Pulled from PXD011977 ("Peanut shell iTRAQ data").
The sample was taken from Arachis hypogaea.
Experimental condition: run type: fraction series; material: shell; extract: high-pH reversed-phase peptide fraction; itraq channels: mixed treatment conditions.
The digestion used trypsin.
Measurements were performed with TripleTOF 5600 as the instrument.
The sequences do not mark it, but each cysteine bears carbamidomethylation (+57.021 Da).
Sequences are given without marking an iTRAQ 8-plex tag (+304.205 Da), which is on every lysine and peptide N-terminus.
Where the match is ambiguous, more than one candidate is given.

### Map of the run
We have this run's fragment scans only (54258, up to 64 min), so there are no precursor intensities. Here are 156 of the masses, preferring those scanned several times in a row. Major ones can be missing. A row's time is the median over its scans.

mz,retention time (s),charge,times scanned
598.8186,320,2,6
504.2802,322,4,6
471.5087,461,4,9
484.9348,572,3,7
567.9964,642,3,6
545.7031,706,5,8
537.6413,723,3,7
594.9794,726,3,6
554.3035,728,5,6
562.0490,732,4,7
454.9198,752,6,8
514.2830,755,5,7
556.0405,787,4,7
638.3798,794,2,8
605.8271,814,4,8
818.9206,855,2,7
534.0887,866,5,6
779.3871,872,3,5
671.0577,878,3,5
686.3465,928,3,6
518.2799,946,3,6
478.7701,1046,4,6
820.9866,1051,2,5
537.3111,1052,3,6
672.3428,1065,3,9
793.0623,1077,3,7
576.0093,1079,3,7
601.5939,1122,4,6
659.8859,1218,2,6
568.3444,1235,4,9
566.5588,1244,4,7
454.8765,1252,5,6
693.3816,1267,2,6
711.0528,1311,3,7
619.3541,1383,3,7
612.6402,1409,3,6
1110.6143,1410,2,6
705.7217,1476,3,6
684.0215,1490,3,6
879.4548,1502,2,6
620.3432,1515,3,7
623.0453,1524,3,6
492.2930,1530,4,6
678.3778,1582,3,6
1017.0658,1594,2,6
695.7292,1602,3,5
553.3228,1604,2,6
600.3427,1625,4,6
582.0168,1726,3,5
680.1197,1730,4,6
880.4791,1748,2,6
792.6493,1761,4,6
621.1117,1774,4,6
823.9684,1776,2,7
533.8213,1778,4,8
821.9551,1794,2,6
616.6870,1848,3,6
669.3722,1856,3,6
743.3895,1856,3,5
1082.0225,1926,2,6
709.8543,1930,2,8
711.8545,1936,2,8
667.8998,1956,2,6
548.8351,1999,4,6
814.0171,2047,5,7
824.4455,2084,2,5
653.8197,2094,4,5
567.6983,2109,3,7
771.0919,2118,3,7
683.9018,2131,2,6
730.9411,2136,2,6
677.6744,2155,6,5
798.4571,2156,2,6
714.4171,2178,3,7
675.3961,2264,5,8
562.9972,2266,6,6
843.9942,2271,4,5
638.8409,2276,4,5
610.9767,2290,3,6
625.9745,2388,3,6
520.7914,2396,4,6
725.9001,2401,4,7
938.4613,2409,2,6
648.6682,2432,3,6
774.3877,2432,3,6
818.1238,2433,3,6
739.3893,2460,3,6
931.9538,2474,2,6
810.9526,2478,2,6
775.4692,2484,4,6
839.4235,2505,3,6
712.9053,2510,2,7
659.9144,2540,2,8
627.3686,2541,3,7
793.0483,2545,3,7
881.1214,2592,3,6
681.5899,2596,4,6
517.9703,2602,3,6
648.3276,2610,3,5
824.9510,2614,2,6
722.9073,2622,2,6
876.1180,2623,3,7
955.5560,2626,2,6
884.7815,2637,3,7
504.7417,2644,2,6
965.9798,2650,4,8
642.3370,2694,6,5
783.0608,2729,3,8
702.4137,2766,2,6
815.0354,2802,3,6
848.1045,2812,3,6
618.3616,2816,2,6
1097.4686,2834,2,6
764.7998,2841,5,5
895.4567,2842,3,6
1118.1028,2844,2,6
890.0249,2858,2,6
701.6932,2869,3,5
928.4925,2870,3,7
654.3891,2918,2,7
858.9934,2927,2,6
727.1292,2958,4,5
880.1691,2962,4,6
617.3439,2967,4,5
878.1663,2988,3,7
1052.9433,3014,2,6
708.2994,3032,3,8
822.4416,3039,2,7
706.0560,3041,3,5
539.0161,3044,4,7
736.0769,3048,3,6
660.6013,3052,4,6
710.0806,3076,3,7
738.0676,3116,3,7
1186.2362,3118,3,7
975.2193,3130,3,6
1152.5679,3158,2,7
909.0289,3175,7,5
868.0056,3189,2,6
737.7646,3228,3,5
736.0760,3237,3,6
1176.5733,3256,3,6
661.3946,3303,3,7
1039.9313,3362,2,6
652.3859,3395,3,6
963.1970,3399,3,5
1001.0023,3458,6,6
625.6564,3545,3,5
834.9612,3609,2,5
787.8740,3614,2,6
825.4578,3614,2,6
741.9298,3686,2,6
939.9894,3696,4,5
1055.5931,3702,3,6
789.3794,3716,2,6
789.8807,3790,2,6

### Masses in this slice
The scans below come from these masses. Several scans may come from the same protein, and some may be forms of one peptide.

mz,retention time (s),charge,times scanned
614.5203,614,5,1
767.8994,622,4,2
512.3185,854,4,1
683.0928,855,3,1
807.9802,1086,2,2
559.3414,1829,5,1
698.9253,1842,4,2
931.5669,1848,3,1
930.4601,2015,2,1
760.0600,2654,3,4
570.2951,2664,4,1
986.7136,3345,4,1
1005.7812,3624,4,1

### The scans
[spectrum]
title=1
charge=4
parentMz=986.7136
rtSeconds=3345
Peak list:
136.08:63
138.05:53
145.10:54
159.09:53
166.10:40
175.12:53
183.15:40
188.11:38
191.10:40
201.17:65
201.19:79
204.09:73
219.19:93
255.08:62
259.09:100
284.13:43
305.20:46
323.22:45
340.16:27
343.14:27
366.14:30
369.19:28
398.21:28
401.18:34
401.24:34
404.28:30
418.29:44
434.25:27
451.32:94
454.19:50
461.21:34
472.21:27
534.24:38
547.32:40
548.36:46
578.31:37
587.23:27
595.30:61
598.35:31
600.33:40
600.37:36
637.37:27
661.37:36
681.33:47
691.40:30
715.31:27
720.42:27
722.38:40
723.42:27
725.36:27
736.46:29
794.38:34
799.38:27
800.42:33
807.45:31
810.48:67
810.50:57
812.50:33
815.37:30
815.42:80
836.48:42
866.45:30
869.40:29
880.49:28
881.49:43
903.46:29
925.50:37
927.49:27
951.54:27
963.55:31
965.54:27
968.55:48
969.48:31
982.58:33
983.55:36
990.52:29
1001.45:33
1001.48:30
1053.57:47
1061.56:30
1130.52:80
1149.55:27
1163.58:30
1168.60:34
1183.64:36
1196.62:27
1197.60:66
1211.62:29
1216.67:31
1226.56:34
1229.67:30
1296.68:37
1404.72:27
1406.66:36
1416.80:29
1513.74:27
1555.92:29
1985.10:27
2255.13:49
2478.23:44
Peptide call: ELAAFFGQTSHETTGGTTNAPDEFEWGYCFLR
Reliability: probable
Could also be: none close
Source protein: Chitinase (Class II) (chi2;2, Q42515)
Fragment assignments: [(175.12, "y1"), (595.30, "y4"), (815.37, "y6"), (1001.45, "y7"), (1130.52, "y8"), (434.25, "b1"), (836.48, "b5"), (983.55, "b6"), (2255.13, "b19"), (1163.58, "b20++"), (600.37, "b3-H2O"), (965.54, "b6-H2O"), (136.08, "imm(Y)"), (159.09, "imm(W)")]

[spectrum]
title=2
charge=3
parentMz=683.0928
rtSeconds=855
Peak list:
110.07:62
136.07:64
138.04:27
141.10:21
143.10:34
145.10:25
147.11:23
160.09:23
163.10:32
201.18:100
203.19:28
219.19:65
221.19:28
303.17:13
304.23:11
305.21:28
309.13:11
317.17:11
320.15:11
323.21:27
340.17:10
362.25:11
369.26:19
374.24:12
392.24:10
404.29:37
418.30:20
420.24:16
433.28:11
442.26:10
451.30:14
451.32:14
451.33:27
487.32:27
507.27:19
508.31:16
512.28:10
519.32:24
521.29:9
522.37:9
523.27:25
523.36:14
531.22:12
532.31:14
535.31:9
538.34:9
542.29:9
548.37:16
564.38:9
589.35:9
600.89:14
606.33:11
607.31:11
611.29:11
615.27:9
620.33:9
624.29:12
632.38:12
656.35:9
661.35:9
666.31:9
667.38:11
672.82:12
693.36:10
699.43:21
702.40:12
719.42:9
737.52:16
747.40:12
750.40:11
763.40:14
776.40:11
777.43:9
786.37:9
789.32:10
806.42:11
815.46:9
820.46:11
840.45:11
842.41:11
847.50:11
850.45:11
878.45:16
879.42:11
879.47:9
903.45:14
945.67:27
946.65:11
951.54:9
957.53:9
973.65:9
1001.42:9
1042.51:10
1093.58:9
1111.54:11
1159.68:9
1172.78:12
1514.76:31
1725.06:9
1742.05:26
Peptide call: unassigned

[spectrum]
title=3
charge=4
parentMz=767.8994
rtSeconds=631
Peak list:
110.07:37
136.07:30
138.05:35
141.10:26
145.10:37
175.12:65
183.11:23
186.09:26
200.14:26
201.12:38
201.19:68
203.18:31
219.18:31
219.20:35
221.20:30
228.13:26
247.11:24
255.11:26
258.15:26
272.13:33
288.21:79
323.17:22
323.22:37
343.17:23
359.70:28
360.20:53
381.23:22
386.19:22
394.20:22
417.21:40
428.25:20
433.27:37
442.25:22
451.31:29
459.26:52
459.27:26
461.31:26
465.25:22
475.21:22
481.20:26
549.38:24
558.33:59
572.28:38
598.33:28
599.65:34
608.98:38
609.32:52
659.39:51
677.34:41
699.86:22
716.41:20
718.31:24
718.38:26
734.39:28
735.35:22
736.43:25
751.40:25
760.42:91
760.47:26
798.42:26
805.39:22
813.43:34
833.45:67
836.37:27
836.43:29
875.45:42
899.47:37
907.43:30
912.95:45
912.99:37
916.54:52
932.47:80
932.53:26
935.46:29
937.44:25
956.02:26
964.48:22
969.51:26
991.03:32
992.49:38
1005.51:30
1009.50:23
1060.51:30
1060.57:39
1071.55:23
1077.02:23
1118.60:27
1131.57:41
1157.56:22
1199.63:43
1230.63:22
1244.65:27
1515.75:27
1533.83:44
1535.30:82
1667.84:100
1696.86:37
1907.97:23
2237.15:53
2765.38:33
Peptide call: RQEDGEGRPPQAAQLAQGDTTVGINR
Reliability: confident
Could also be: none close
Source protein: Uncharacterized protein (Ahy_A02g005616, A0A445E7R6)
Fragment assignments: [(175.12, "y1"), (459.27, "y4"), (558.33, "y5"), (659.39, "y6"), (760.42, "y7"), (875.45, "y8"), (932.47, "y9"), (1131.57, "y11"), (1244.65, "y12"), (461.31, "b1"), (359.70, "b3++"), (833.45, "b4"), (813.43, "b12++"), (1696.86, "b13"), (912.95, "b14++"), (608.98, "b14+++"), (969.51, "b15++"), (272.13, "y2-NH3"), (442.25, "y4-NH3"), (258.15, "internal TVG"), (323.17, "internal PPQ"), (343.17, "internal EGR"), (609.32, "b14+++ M+1")]

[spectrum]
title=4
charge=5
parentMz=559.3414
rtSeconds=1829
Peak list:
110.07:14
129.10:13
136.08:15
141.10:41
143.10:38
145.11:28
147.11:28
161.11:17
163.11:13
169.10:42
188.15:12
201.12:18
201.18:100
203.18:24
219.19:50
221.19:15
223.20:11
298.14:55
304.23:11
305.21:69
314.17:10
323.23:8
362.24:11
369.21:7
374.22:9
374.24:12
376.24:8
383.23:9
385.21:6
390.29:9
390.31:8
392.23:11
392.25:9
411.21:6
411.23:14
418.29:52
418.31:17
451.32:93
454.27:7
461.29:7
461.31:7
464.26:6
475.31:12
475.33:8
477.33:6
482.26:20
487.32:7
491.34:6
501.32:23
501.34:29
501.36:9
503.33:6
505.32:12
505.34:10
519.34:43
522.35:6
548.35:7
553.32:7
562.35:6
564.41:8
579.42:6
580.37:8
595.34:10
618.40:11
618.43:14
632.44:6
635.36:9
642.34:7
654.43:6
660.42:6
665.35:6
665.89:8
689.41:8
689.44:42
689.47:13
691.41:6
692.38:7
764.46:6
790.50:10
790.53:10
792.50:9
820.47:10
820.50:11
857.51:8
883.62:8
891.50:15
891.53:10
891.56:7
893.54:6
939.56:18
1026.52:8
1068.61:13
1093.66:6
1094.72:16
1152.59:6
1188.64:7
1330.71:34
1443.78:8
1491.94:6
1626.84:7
Peptide call: ITIGMAPAELAIVNPNKK
Reliability: confident
Could also be: none close
Source protein: Amine oxidase (Ahy_B01g055824, A0A445AXA0)
Fragment assignments: [(451.32, "y1"), (883.62, "y2"), (1094.72, "y4"), (654.43, "y6++"), (1491.94, "y8"), (418.29, "b1"), (519.34, "b2"), (689.44, "b4"), (820.50, "b5"), (891.53, "b6"), (501.34, "b2-H2O"), (390.31, "a1"), (491.34, "a2"), (792.50, "a5"), (298.14, "internal PAE"), (314.17, "internal AEL"), (482.26, "internal PAELA"), (595.34, "internal PAELAI"), (305.21, "intact tag")]

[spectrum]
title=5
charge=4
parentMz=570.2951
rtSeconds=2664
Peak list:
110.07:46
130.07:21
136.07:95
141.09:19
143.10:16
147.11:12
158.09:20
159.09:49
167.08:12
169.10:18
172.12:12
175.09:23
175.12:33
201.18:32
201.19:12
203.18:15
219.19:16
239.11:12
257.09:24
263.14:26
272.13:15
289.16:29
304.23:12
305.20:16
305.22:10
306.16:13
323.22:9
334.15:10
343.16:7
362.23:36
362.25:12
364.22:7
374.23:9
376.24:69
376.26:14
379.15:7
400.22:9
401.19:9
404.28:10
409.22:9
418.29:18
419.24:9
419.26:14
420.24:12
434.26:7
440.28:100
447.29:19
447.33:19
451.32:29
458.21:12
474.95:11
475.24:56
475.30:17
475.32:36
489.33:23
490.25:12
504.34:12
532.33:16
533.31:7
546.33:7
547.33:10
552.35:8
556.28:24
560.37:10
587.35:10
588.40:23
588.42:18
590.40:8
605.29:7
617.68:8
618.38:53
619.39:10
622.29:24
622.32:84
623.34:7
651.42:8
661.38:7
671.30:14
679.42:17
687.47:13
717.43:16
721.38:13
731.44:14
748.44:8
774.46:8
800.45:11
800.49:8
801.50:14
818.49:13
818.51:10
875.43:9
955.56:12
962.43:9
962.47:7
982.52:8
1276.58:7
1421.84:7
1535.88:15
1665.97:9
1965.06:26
Peptide call: GLIVTGSAPSESGFDFFSR
Reliability: probable
Could also be: none close
Source protein: Isomerase (Ahy_B06g079995, A0A444YGX7)
Fragment assignments: [(175.12, "y1"), (409.22, "y3"), (556.28, "y4"), (671.30, "y5"), (962.43, "y8"), (362.23, "b1"), (475.32, "b2"), (588.40, "b3"), (687.47, "b4"), (158.09, "y1-NH3"), (447.33, "a2")]

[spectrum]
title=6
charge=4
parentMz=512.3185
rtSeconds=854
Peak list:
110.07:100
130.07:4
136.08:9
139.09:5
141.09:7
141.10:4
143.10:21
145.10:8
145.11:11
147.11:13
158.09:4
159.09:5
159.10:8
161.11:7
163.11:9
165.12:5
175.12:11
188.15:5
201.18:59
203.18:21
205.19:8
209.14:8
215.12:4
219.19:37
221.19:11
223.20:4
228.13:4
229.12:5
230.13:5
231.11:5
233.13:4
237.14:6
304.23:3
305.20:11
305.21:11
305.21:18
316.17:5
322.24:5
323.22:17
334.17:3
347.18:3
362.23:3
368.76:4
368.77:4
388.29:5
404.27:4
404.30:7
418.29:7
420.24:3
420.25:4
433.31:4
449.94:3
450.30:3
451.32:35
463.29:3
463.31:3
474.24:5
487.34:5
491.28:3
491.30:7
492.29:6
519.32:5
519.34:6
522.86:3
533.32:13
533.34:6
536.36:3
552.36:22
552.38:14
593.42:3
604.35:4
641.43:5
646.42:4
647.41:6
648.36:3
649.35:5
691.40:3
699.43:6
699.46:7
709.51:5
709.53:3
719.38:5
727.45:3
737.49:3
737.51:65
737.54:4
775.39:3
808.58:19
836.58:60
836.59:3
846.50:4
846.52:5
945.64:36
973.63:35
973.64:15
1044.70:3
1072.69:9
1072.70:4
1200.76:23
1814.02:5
Peptide call: KVHVQFFTK
Reliability: confident
Could also be: none close
Source protein: Bet v I/Major latex protein domain-containing protein (Ahy_B04g070186, A0A444ZFJ7)
Fragment assignments: [(451.32, "y1"), (699.43, "y3"), (846.50, "y4"), (737.51, "b1"), (836.58, "b2"), (973.64, "b3"), (1072.70, "b4"), (1200.76, "b5"), (449.94, "b6+++"), (433.31, "y1-H2O"), (709.51, "a1"), (808.58, "a2"), (945.64, "a3"), (110.07, "imm(H)"), (305.21, "intact tag")]

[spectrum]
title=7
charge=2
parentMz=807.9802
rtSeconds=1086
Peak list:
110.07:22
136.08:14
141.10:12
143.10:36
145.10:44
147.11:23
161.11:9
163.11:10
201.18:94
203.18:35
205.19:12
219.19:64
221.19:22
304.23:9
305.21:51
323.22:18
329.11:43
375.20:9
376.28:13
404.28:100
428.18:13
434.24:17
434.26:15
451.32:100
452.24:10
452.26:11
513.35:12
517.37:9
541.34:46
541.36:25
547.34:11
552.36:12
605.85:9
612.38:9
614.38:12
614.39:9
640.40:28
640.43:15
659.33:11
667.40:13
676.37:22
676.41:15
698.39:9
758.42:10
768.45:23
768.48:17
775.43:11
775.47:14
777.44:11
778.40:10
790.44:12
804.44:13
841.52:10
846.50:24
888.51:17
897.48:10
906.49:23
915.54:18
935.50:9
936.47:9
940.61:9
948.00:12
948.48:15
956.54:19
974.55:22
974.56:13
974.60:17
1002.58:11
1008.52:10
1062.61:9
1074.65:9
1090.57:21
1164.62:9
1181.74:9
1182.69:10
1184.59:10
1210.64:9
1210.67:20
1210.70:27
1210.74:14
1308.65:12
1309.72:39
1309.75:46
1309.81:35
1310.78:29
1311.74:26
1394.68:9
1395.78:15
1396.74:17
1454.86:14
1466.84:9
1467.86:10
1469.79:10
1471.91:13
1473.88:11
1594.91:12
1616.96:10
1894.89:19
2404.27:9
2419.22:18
Peptide call: VHVQFFTK via the M+1 peak
Reliability: confident
Could also be: none close
Source protein: Bet v I/Major latex protein domain-containing protein (Ahy_B04g070186, A0A444ZFJ7)
Fragment assignments: [(451.32, "y1"), (552.36, "y2"), (846.50, "y4"), (974.56, "y5"), (1210.70, "y7"), (605.85, "y7++"), (404.28, "b1"), (541.34, "b2"), (640.40, "b3"), (768.48, "b4"), (915.54, "b5"), (1062.61, "b6"), (956.54, "y5-H2O"), (376.28, "a1"), (513.35, "a2"), (375.20, "internal VQF"), (110.07, "imm(H)")]

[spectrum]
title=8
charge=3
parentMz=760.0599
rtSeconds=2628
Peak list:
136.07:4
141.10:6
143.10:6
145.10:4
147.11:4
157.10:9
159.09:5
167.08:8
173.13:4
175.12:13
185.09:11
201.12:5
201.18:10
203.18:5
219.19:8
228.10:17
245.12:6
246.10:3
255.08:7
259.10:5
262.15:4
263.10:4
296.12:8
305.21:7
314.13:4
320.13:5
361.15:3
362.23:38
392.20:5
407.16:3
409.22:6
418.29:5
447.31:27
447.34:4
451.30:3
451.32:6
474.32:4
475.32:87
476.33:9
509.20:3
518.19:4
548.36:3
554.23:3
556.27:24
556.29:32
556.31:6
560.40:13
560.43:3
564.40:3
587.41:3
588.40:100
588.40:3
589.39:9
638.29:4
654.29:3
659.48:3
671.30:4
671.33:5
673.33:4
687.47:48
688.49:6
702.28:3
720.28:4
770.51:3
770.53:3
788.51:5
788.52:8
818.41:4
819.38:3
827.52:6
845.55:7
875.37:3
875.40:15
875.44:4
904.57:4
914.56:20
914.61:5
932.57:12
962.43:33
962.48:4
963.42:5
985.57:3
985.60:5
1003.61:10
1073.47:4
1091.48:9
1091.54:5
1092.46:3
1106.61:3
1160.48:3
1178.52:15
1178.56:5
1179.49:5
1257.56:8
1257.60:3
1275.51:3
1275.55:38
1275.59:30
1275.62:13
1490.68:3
The same neutral mass as scan 5, in a different charge state. Recurring here: that scan's b1, b2, b3, b4, y1, y3, y4 and y8.
Peptide call: GLIVTGSAPSESGFDFFSR
Reliability: confident
Could also be: none close
Source protein: Isomerase (Ahy_B06g079995, A0A444YGX7)
Fragment assignments: [(175.12, "y1"), (262.15, "y2"), (409.22, "y3"), (556.29, "y4"), (671.33, "y5"), (875.40, "y7"), (962.43, "y8"), (1091.48, "y9"), (1178.52, "y10"), (1275.55, "y11"), (638.29, "y11++"), (1490.68, "y14"), (362.23, "b1"), (475.32, "b2"), (588.40, "b3"), (687.47, "b4"), (788.52, "b5"), (845.55, "b6"), (932.57, "b7"), (1003.61, "b8"), (245.12, "y2-NH3"), (392.20, "y3-NH3"), (654.29, "y5-NH3"), (1073.47, "y9-H2O"), (1257.56, "y11-H2O"), (770.51, "b5-H2O"), (827.52, "b6-H2O"), (914.56, "b7-H2O"), (985.60, "b8-H2O"), (560.40, "a3"), (659.48, "a4"), (320.13, "internal GFD"), (407.16, "internal SGFD"), (305.21, "intact tag")]

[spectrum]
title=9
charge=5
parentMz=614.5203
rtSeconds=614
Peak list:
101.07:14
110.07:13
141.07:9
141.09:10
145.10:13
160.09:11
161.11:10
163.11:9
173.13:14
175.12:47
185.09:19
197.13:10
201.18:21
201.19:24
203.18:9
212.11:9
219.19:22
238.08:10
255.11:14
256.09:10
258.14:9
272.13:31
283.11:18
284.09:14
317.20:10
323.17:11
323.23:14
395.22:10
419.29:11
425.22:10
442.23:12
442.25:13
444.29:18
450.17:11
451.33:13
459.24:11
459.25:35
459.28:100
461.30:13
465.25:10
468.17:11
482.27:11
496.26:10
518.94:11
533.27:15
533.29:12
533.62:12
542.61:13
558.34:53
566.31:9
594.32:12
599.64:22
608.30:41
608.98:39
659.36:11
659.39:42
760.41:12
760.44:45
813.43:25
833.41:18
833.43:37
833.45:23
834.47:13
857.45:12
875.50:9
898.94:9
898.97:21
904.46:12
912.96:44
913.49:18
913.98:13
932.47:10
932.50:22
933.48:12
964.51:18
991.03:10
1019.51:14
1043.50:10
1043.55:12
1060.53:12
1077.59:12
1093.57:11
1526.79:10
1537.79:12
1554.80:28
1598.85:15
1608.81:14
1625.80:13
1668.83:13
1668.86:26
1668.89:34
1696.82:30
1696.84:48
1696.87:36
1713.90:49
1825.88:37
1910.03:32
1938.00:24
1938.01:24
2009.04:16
The same neutral mass as scan 3, in a different charge state and at about the same time. Recurring here: scan 3's b13, b14++, b14+++, y1, y4, y5, y6 and y9.
Peptide call: RQEDGEGRPPQAAQLAQGDTTVGINR
Reliability: confident
Could also be: none close
Source protein: Uncharacterized protein (Ahy_A02g005616, A0A445E7R6)
Fragment assignments: [(175.12, "y1"), (459.28, "y4"), (558.34, "y5"), (659.39, "y6"), (760.44, "y7"), (932.47, "y9"), (1060.53, "y10"), (833.45, "b4"), (1019.51, "b6"), (1554.80, "b11"), (518.94, "b11+++"), (1625.80, "b12"), (813.43, "b12++"), (542.61, "b12+++"), (1696.87, "b13"), (912.96, "b14++"), (608.98, "b14+++"), (1938.01, "b15"), (2009.04, "b16"), (272.13, "y2-NH3"), (857.45, "y8-H2O"), (1043.50, "y10-NH3"), (608.30, "b8-NH3++"), (1537.79, "b11-NH3"), (1608.81, "b12-NH3"), (904.46, "b14-NH3++"), (1526.79, "a11"), (1910.03, "a15"), (258.14, "internal TVG"), (323.17, "internal PPQ"), (465.25, "internal PPQAA"), (101.07, "imm(Q)"), (933.48, "y9 M+1")]

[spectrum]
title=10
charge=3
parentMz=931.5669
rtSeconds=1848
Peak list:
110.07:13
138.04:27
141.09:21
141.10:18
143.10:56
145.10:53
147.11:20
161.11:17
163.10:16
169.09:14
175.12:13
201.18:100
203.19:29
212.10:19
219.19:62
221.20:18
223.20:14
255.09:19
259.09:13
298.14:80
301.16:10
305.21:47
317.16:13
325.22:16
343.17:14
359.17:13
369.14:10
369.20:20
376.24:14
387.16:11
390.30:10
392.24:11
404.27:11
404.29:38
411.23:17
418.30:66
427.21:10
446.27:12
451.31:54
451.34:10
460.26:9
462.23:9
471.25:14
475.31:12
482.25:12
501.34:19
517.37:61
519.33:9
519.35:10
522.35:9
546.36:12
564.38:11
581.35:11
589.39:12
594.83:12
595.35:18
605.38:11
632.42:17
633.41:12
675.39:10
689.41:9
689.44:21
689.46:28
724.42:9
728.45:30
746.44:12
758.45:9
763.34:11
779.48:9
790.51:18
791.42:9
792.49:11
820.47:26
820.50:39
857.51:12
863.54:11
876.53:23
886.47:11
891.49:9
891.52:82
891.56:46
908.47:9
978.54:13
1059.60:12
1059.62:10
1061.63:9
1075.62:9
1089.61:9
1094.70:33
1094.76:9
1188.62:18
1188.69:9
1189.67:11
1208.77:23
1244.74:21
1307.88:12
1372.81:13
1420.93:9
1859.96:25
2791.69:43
Same neutral mass as scan 4, in a different charge state and at about the same time. Recurring here: that scan's b1, b2, b4, b5, b6 and y1.
Peptide call: ITIGMAPAELAIVNPNKK
Reliability: confident
Could also be: none close
Source protein: Amine oxidase (Ahy_B01g055824, A0A445AXA0)
Fragment assignments: [(451.31, "y1"), (1094.70, "y4"), (1208.77, "y5"), (1420.93, "y7"), (418.30, "b1"), (519.35, "b2"), (632.42, "b3"), (689.44, "b4"), (820.50, "b5"), (891.52, "b6"), (1059.62, "b8"), (501.34, "b2-H2O"), (390.30, "a1"), (305.21, "intact tag")]

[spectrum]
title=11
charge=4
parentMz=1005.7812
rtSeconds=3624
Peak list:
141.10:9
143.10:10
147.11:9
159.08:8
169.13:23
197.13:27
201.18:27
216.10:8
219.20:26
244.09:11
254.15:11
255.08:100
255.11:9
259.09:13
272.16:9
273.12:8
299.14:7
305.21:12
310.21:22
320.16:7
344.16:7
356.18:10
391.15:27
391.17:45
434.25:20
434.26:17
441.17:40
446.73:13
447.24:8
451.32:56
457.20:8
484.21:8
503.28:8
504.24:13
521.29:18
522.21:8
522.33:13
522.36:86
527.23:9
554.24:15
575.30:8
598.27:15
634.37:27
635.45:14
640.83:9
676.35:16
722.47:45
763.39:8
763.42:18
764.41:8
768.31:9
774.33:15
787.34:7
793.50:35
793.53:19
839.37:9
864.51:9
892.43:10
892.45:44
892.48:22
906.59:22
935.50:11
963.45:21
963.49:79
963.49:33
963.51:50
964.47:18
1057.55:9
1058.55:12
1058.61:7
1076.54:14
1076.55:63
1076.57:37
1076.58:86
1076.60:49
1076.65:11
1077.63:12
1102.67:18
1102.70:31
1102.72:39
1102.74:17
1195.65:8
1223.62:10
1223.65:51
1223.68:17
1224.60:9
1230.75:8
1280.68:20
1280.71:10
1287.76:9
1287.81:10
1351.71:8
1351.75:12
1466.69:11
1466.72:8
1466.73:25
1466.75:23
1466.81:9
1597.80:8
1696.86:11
Peptide call: ESIEEALFGADMVFVTAGMGGGTGTGGAPVIASIAK
Reliability: confident
Could also be: none close
Source protein: Uncharacterized protein (Ahy_A02g005616, A0A445E7R6)
Fragment assignments: [(451.32, "y1"), (522.36, "y2"), (635.45, "y3"), (722.47, "y4"), (793.50, "y5"), (906.59, "y6"), (1102.72, "y8"), (1230.75, "y10"), (1287.81, "y11"), (434.26, "b1"), (521.29, "b2"), (634.37, "b3"), (763.42, "b4"), (892.45, "b5"), (963.49, "b6"), (1076.58, "b7"), (1223.65, "b8"), (1280.68, "b9"), (1351.71, "b10"), (1466.73, "b11"), (1597.80, "b12"), (1696.86, "b13"), (503.28, "b2-H2O"), (1058.55, "b7-H2O"), (935.50, "a6"), (1195.65, "a8"), (216.10, "internal GGT"), (244.09, "internal GAD"), (273.12, "internal GGGT"), (310.21, "internal PVI"), (305.21, "intact tag")]

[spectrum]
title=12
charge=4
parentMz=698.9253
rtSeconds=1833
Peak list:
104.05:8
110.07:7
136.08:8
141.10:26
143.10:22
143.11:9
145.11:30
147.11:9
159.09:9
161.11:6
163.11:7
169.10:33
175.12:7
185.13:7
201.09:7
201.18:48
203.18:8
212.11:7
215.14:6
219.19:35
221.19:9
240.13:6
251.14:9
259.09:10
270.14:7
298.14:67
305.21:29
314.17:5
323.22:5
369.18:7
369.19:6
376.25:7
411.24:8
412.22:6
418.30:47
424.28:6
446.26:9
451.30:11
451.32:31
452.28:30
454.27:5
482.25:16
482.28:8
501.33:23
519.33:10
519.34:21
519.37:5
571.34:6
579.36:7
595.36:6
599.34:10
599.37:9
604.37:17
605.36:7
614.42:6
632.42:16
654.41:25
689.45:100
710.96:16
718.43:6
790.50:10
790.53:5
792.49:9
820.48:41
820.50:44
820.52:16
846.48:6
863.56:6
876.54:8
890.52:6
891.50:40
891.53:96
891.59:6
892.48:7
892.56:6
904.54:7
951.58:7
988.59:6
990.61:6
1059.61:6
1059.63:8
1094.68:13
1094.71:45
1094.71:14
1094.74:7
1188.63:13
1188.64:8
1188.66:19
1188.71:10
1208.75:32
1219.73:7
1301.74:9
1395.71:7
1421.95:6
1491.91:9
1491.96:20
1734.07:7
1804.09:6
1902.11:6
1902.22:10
The same neutral mass as scan 4, at another charge and at about the same time. The peaks in common include that scan's b2, b4, b5, b6, y1, y4, y6++ and y8.
Peptide call: ITIGMAPAELAIVNPNKK
Reliability: confident
Could also be: none close
Source protein: Amine oxidase (Ahy_B01g055824, A0A445AXA0)
Fragment assignments: [(451.32, "y1"), (1094.71, "y4"), (1208.75, "y5"), (654.41, "y6++"), (710.96, "y7++"), (1491.96, "y8"), (1734.07, "y10"), (951.58, "y12++"), (418.30, "b1"), (519.34, "b2"), (632.42, "b3"), (689.45, "b4"), (820.50, "b5"), (891.53, "b6"), (988.59, "b7"), (1059.61, "b8"), (1188.66, "b9"), (1301.74, "b10"), (501.33, "b2-H2O"), (614.42, "b3-H2O"), (240.13, "internal APA"), (298.14, "internal PAE"), (369.18, "internal APAE"), (104.05, "imm(M)"), (305.21, "intact tag")]

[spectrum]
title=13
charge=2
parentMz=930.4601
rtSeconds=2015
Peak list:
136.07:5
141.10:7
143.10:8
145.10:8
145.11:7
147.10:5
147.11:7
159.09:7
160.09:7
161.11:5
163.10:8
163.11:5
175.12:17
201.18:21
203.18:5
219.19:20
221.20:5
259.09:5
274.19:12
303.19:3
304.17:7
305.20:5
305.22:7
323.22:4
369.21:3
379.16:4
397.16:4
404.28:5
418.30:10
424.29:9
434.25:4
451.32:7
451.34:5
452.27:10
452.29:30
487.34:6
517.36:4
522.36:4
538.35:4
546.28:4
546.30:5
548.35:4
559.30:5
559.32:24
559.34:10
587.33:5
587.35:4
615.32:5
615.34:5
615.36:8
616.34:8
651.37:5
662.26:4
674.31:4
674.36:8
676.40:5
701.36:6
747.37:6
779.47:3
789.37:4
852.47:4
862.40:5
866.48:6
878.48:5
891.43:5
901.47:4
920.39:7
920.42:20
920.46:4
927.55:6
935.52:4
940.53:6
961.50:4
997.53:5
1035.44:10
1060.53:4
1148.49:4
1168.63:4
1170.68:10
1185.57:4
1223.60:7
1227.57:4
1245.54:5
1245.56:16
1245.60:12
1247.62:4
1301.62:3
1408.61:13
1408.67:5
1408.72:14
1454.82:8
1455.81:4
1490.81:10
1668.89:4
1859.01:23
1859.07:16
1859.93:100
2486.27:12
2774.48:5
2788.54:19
Peptide call: FYPIDMDDGVEVR
Reliability: confident
Could also be: none close
Source protein: Poly [ADP-ribose] polymerase (Ahy_B03g068650, A0A445AAI3)
Fragment assignments: [(175.12, "y1"), (274.19, "y2"), (559.32, "y5"), (674.36, "y6"), (789.37, "y7"), (920.42, "y8"), (1035.44, "y9"), (1245.56, "y11"), (1408.61, "y12"), (452.29, "b1"), (615.34, "b2"), (1301.62, "b8"), (1227.57, "y11-H2O"), (424.29, "a1"), (587.35, "a2"), (136.07, "imm(Y)")]

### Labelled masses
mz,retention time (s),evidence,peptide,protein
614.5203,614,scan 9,RQEDGEGRPPQAAQLAQGDTTVGINR,Uncharacterized protein (A0A445E7R6)
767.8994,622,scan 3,RQEDGEGRPPQAAQLAQGDTTVGINR,Uncharacterized protein (A0A445E7R6)
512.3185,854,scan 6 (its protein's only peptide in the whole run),KVHVQFFTK,Bet v I/Major latex protein domain-containing protein (A0A444ZFJ7) (rests on one peptide)
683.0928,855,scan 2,unassigned,-
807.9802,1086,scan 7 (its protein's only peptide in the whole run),VHVQFFTK via the M+1 peak,Bet v I/Major latex protein domain-containing protein (A0A444ZFJ7) (rests on one peptide)
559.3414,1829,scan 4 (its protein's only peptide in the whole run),ITIGMAPAELAIVNPNKK,Amine oxidase (A0A445AXA0) (rests on one peptide)
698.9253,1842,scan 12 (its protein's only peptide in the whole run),ITIGMAPAELAIVNPNKK,Amine oxidase (A0A445AXA0) (rests on one peptide)
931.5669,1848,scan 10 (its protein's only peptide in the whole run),ITIGMAPAELAIVNPNKK,Amine oxidase (A0A445AXA0) (rests on one peptide)
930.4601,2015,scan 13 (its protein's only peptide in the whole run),FYPIDMDDGVEVR,Poly [ADP-ribose] polymerase (A0A445AAI3) (rests on one peptide)
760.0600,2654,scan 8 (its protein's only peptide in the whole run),GLIVTGSAPSESGFDFFSR,Isomerase (A0A444YGX7) (rests on one peptide)
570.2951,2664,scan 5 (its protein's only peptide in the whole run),GLIVTGSAPSESGFDFFSR,Isomerase (A0A444YGX7) (rests on one peptide)
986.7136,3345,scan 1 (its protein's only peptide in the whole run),ELAAFFGQTSHETTGGTTNAPDEFEWGYCFLR,chi2;2 (rests on one peptide)
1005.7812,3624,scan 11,ESIEEALFGADMVFVTAGMGGGTGTGGAPVIASIAK,Uncharacterized protein (A0A445E7R6)

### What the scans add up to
- Scans 3, 9 and 11: 2 peptides of Uncharacterized protein (Ahy_A02g005616, A0A445E7R6). These scans cover residues 204-239 and 434-459 of its 487 residues.
- Scans 6 and 7: 2 peptides of Bet v I/Major latex protein domain-containing protein (Ahy_B04g070186, A0A444ZFJ7). These scans cover residues 115-123 of its 157 residues.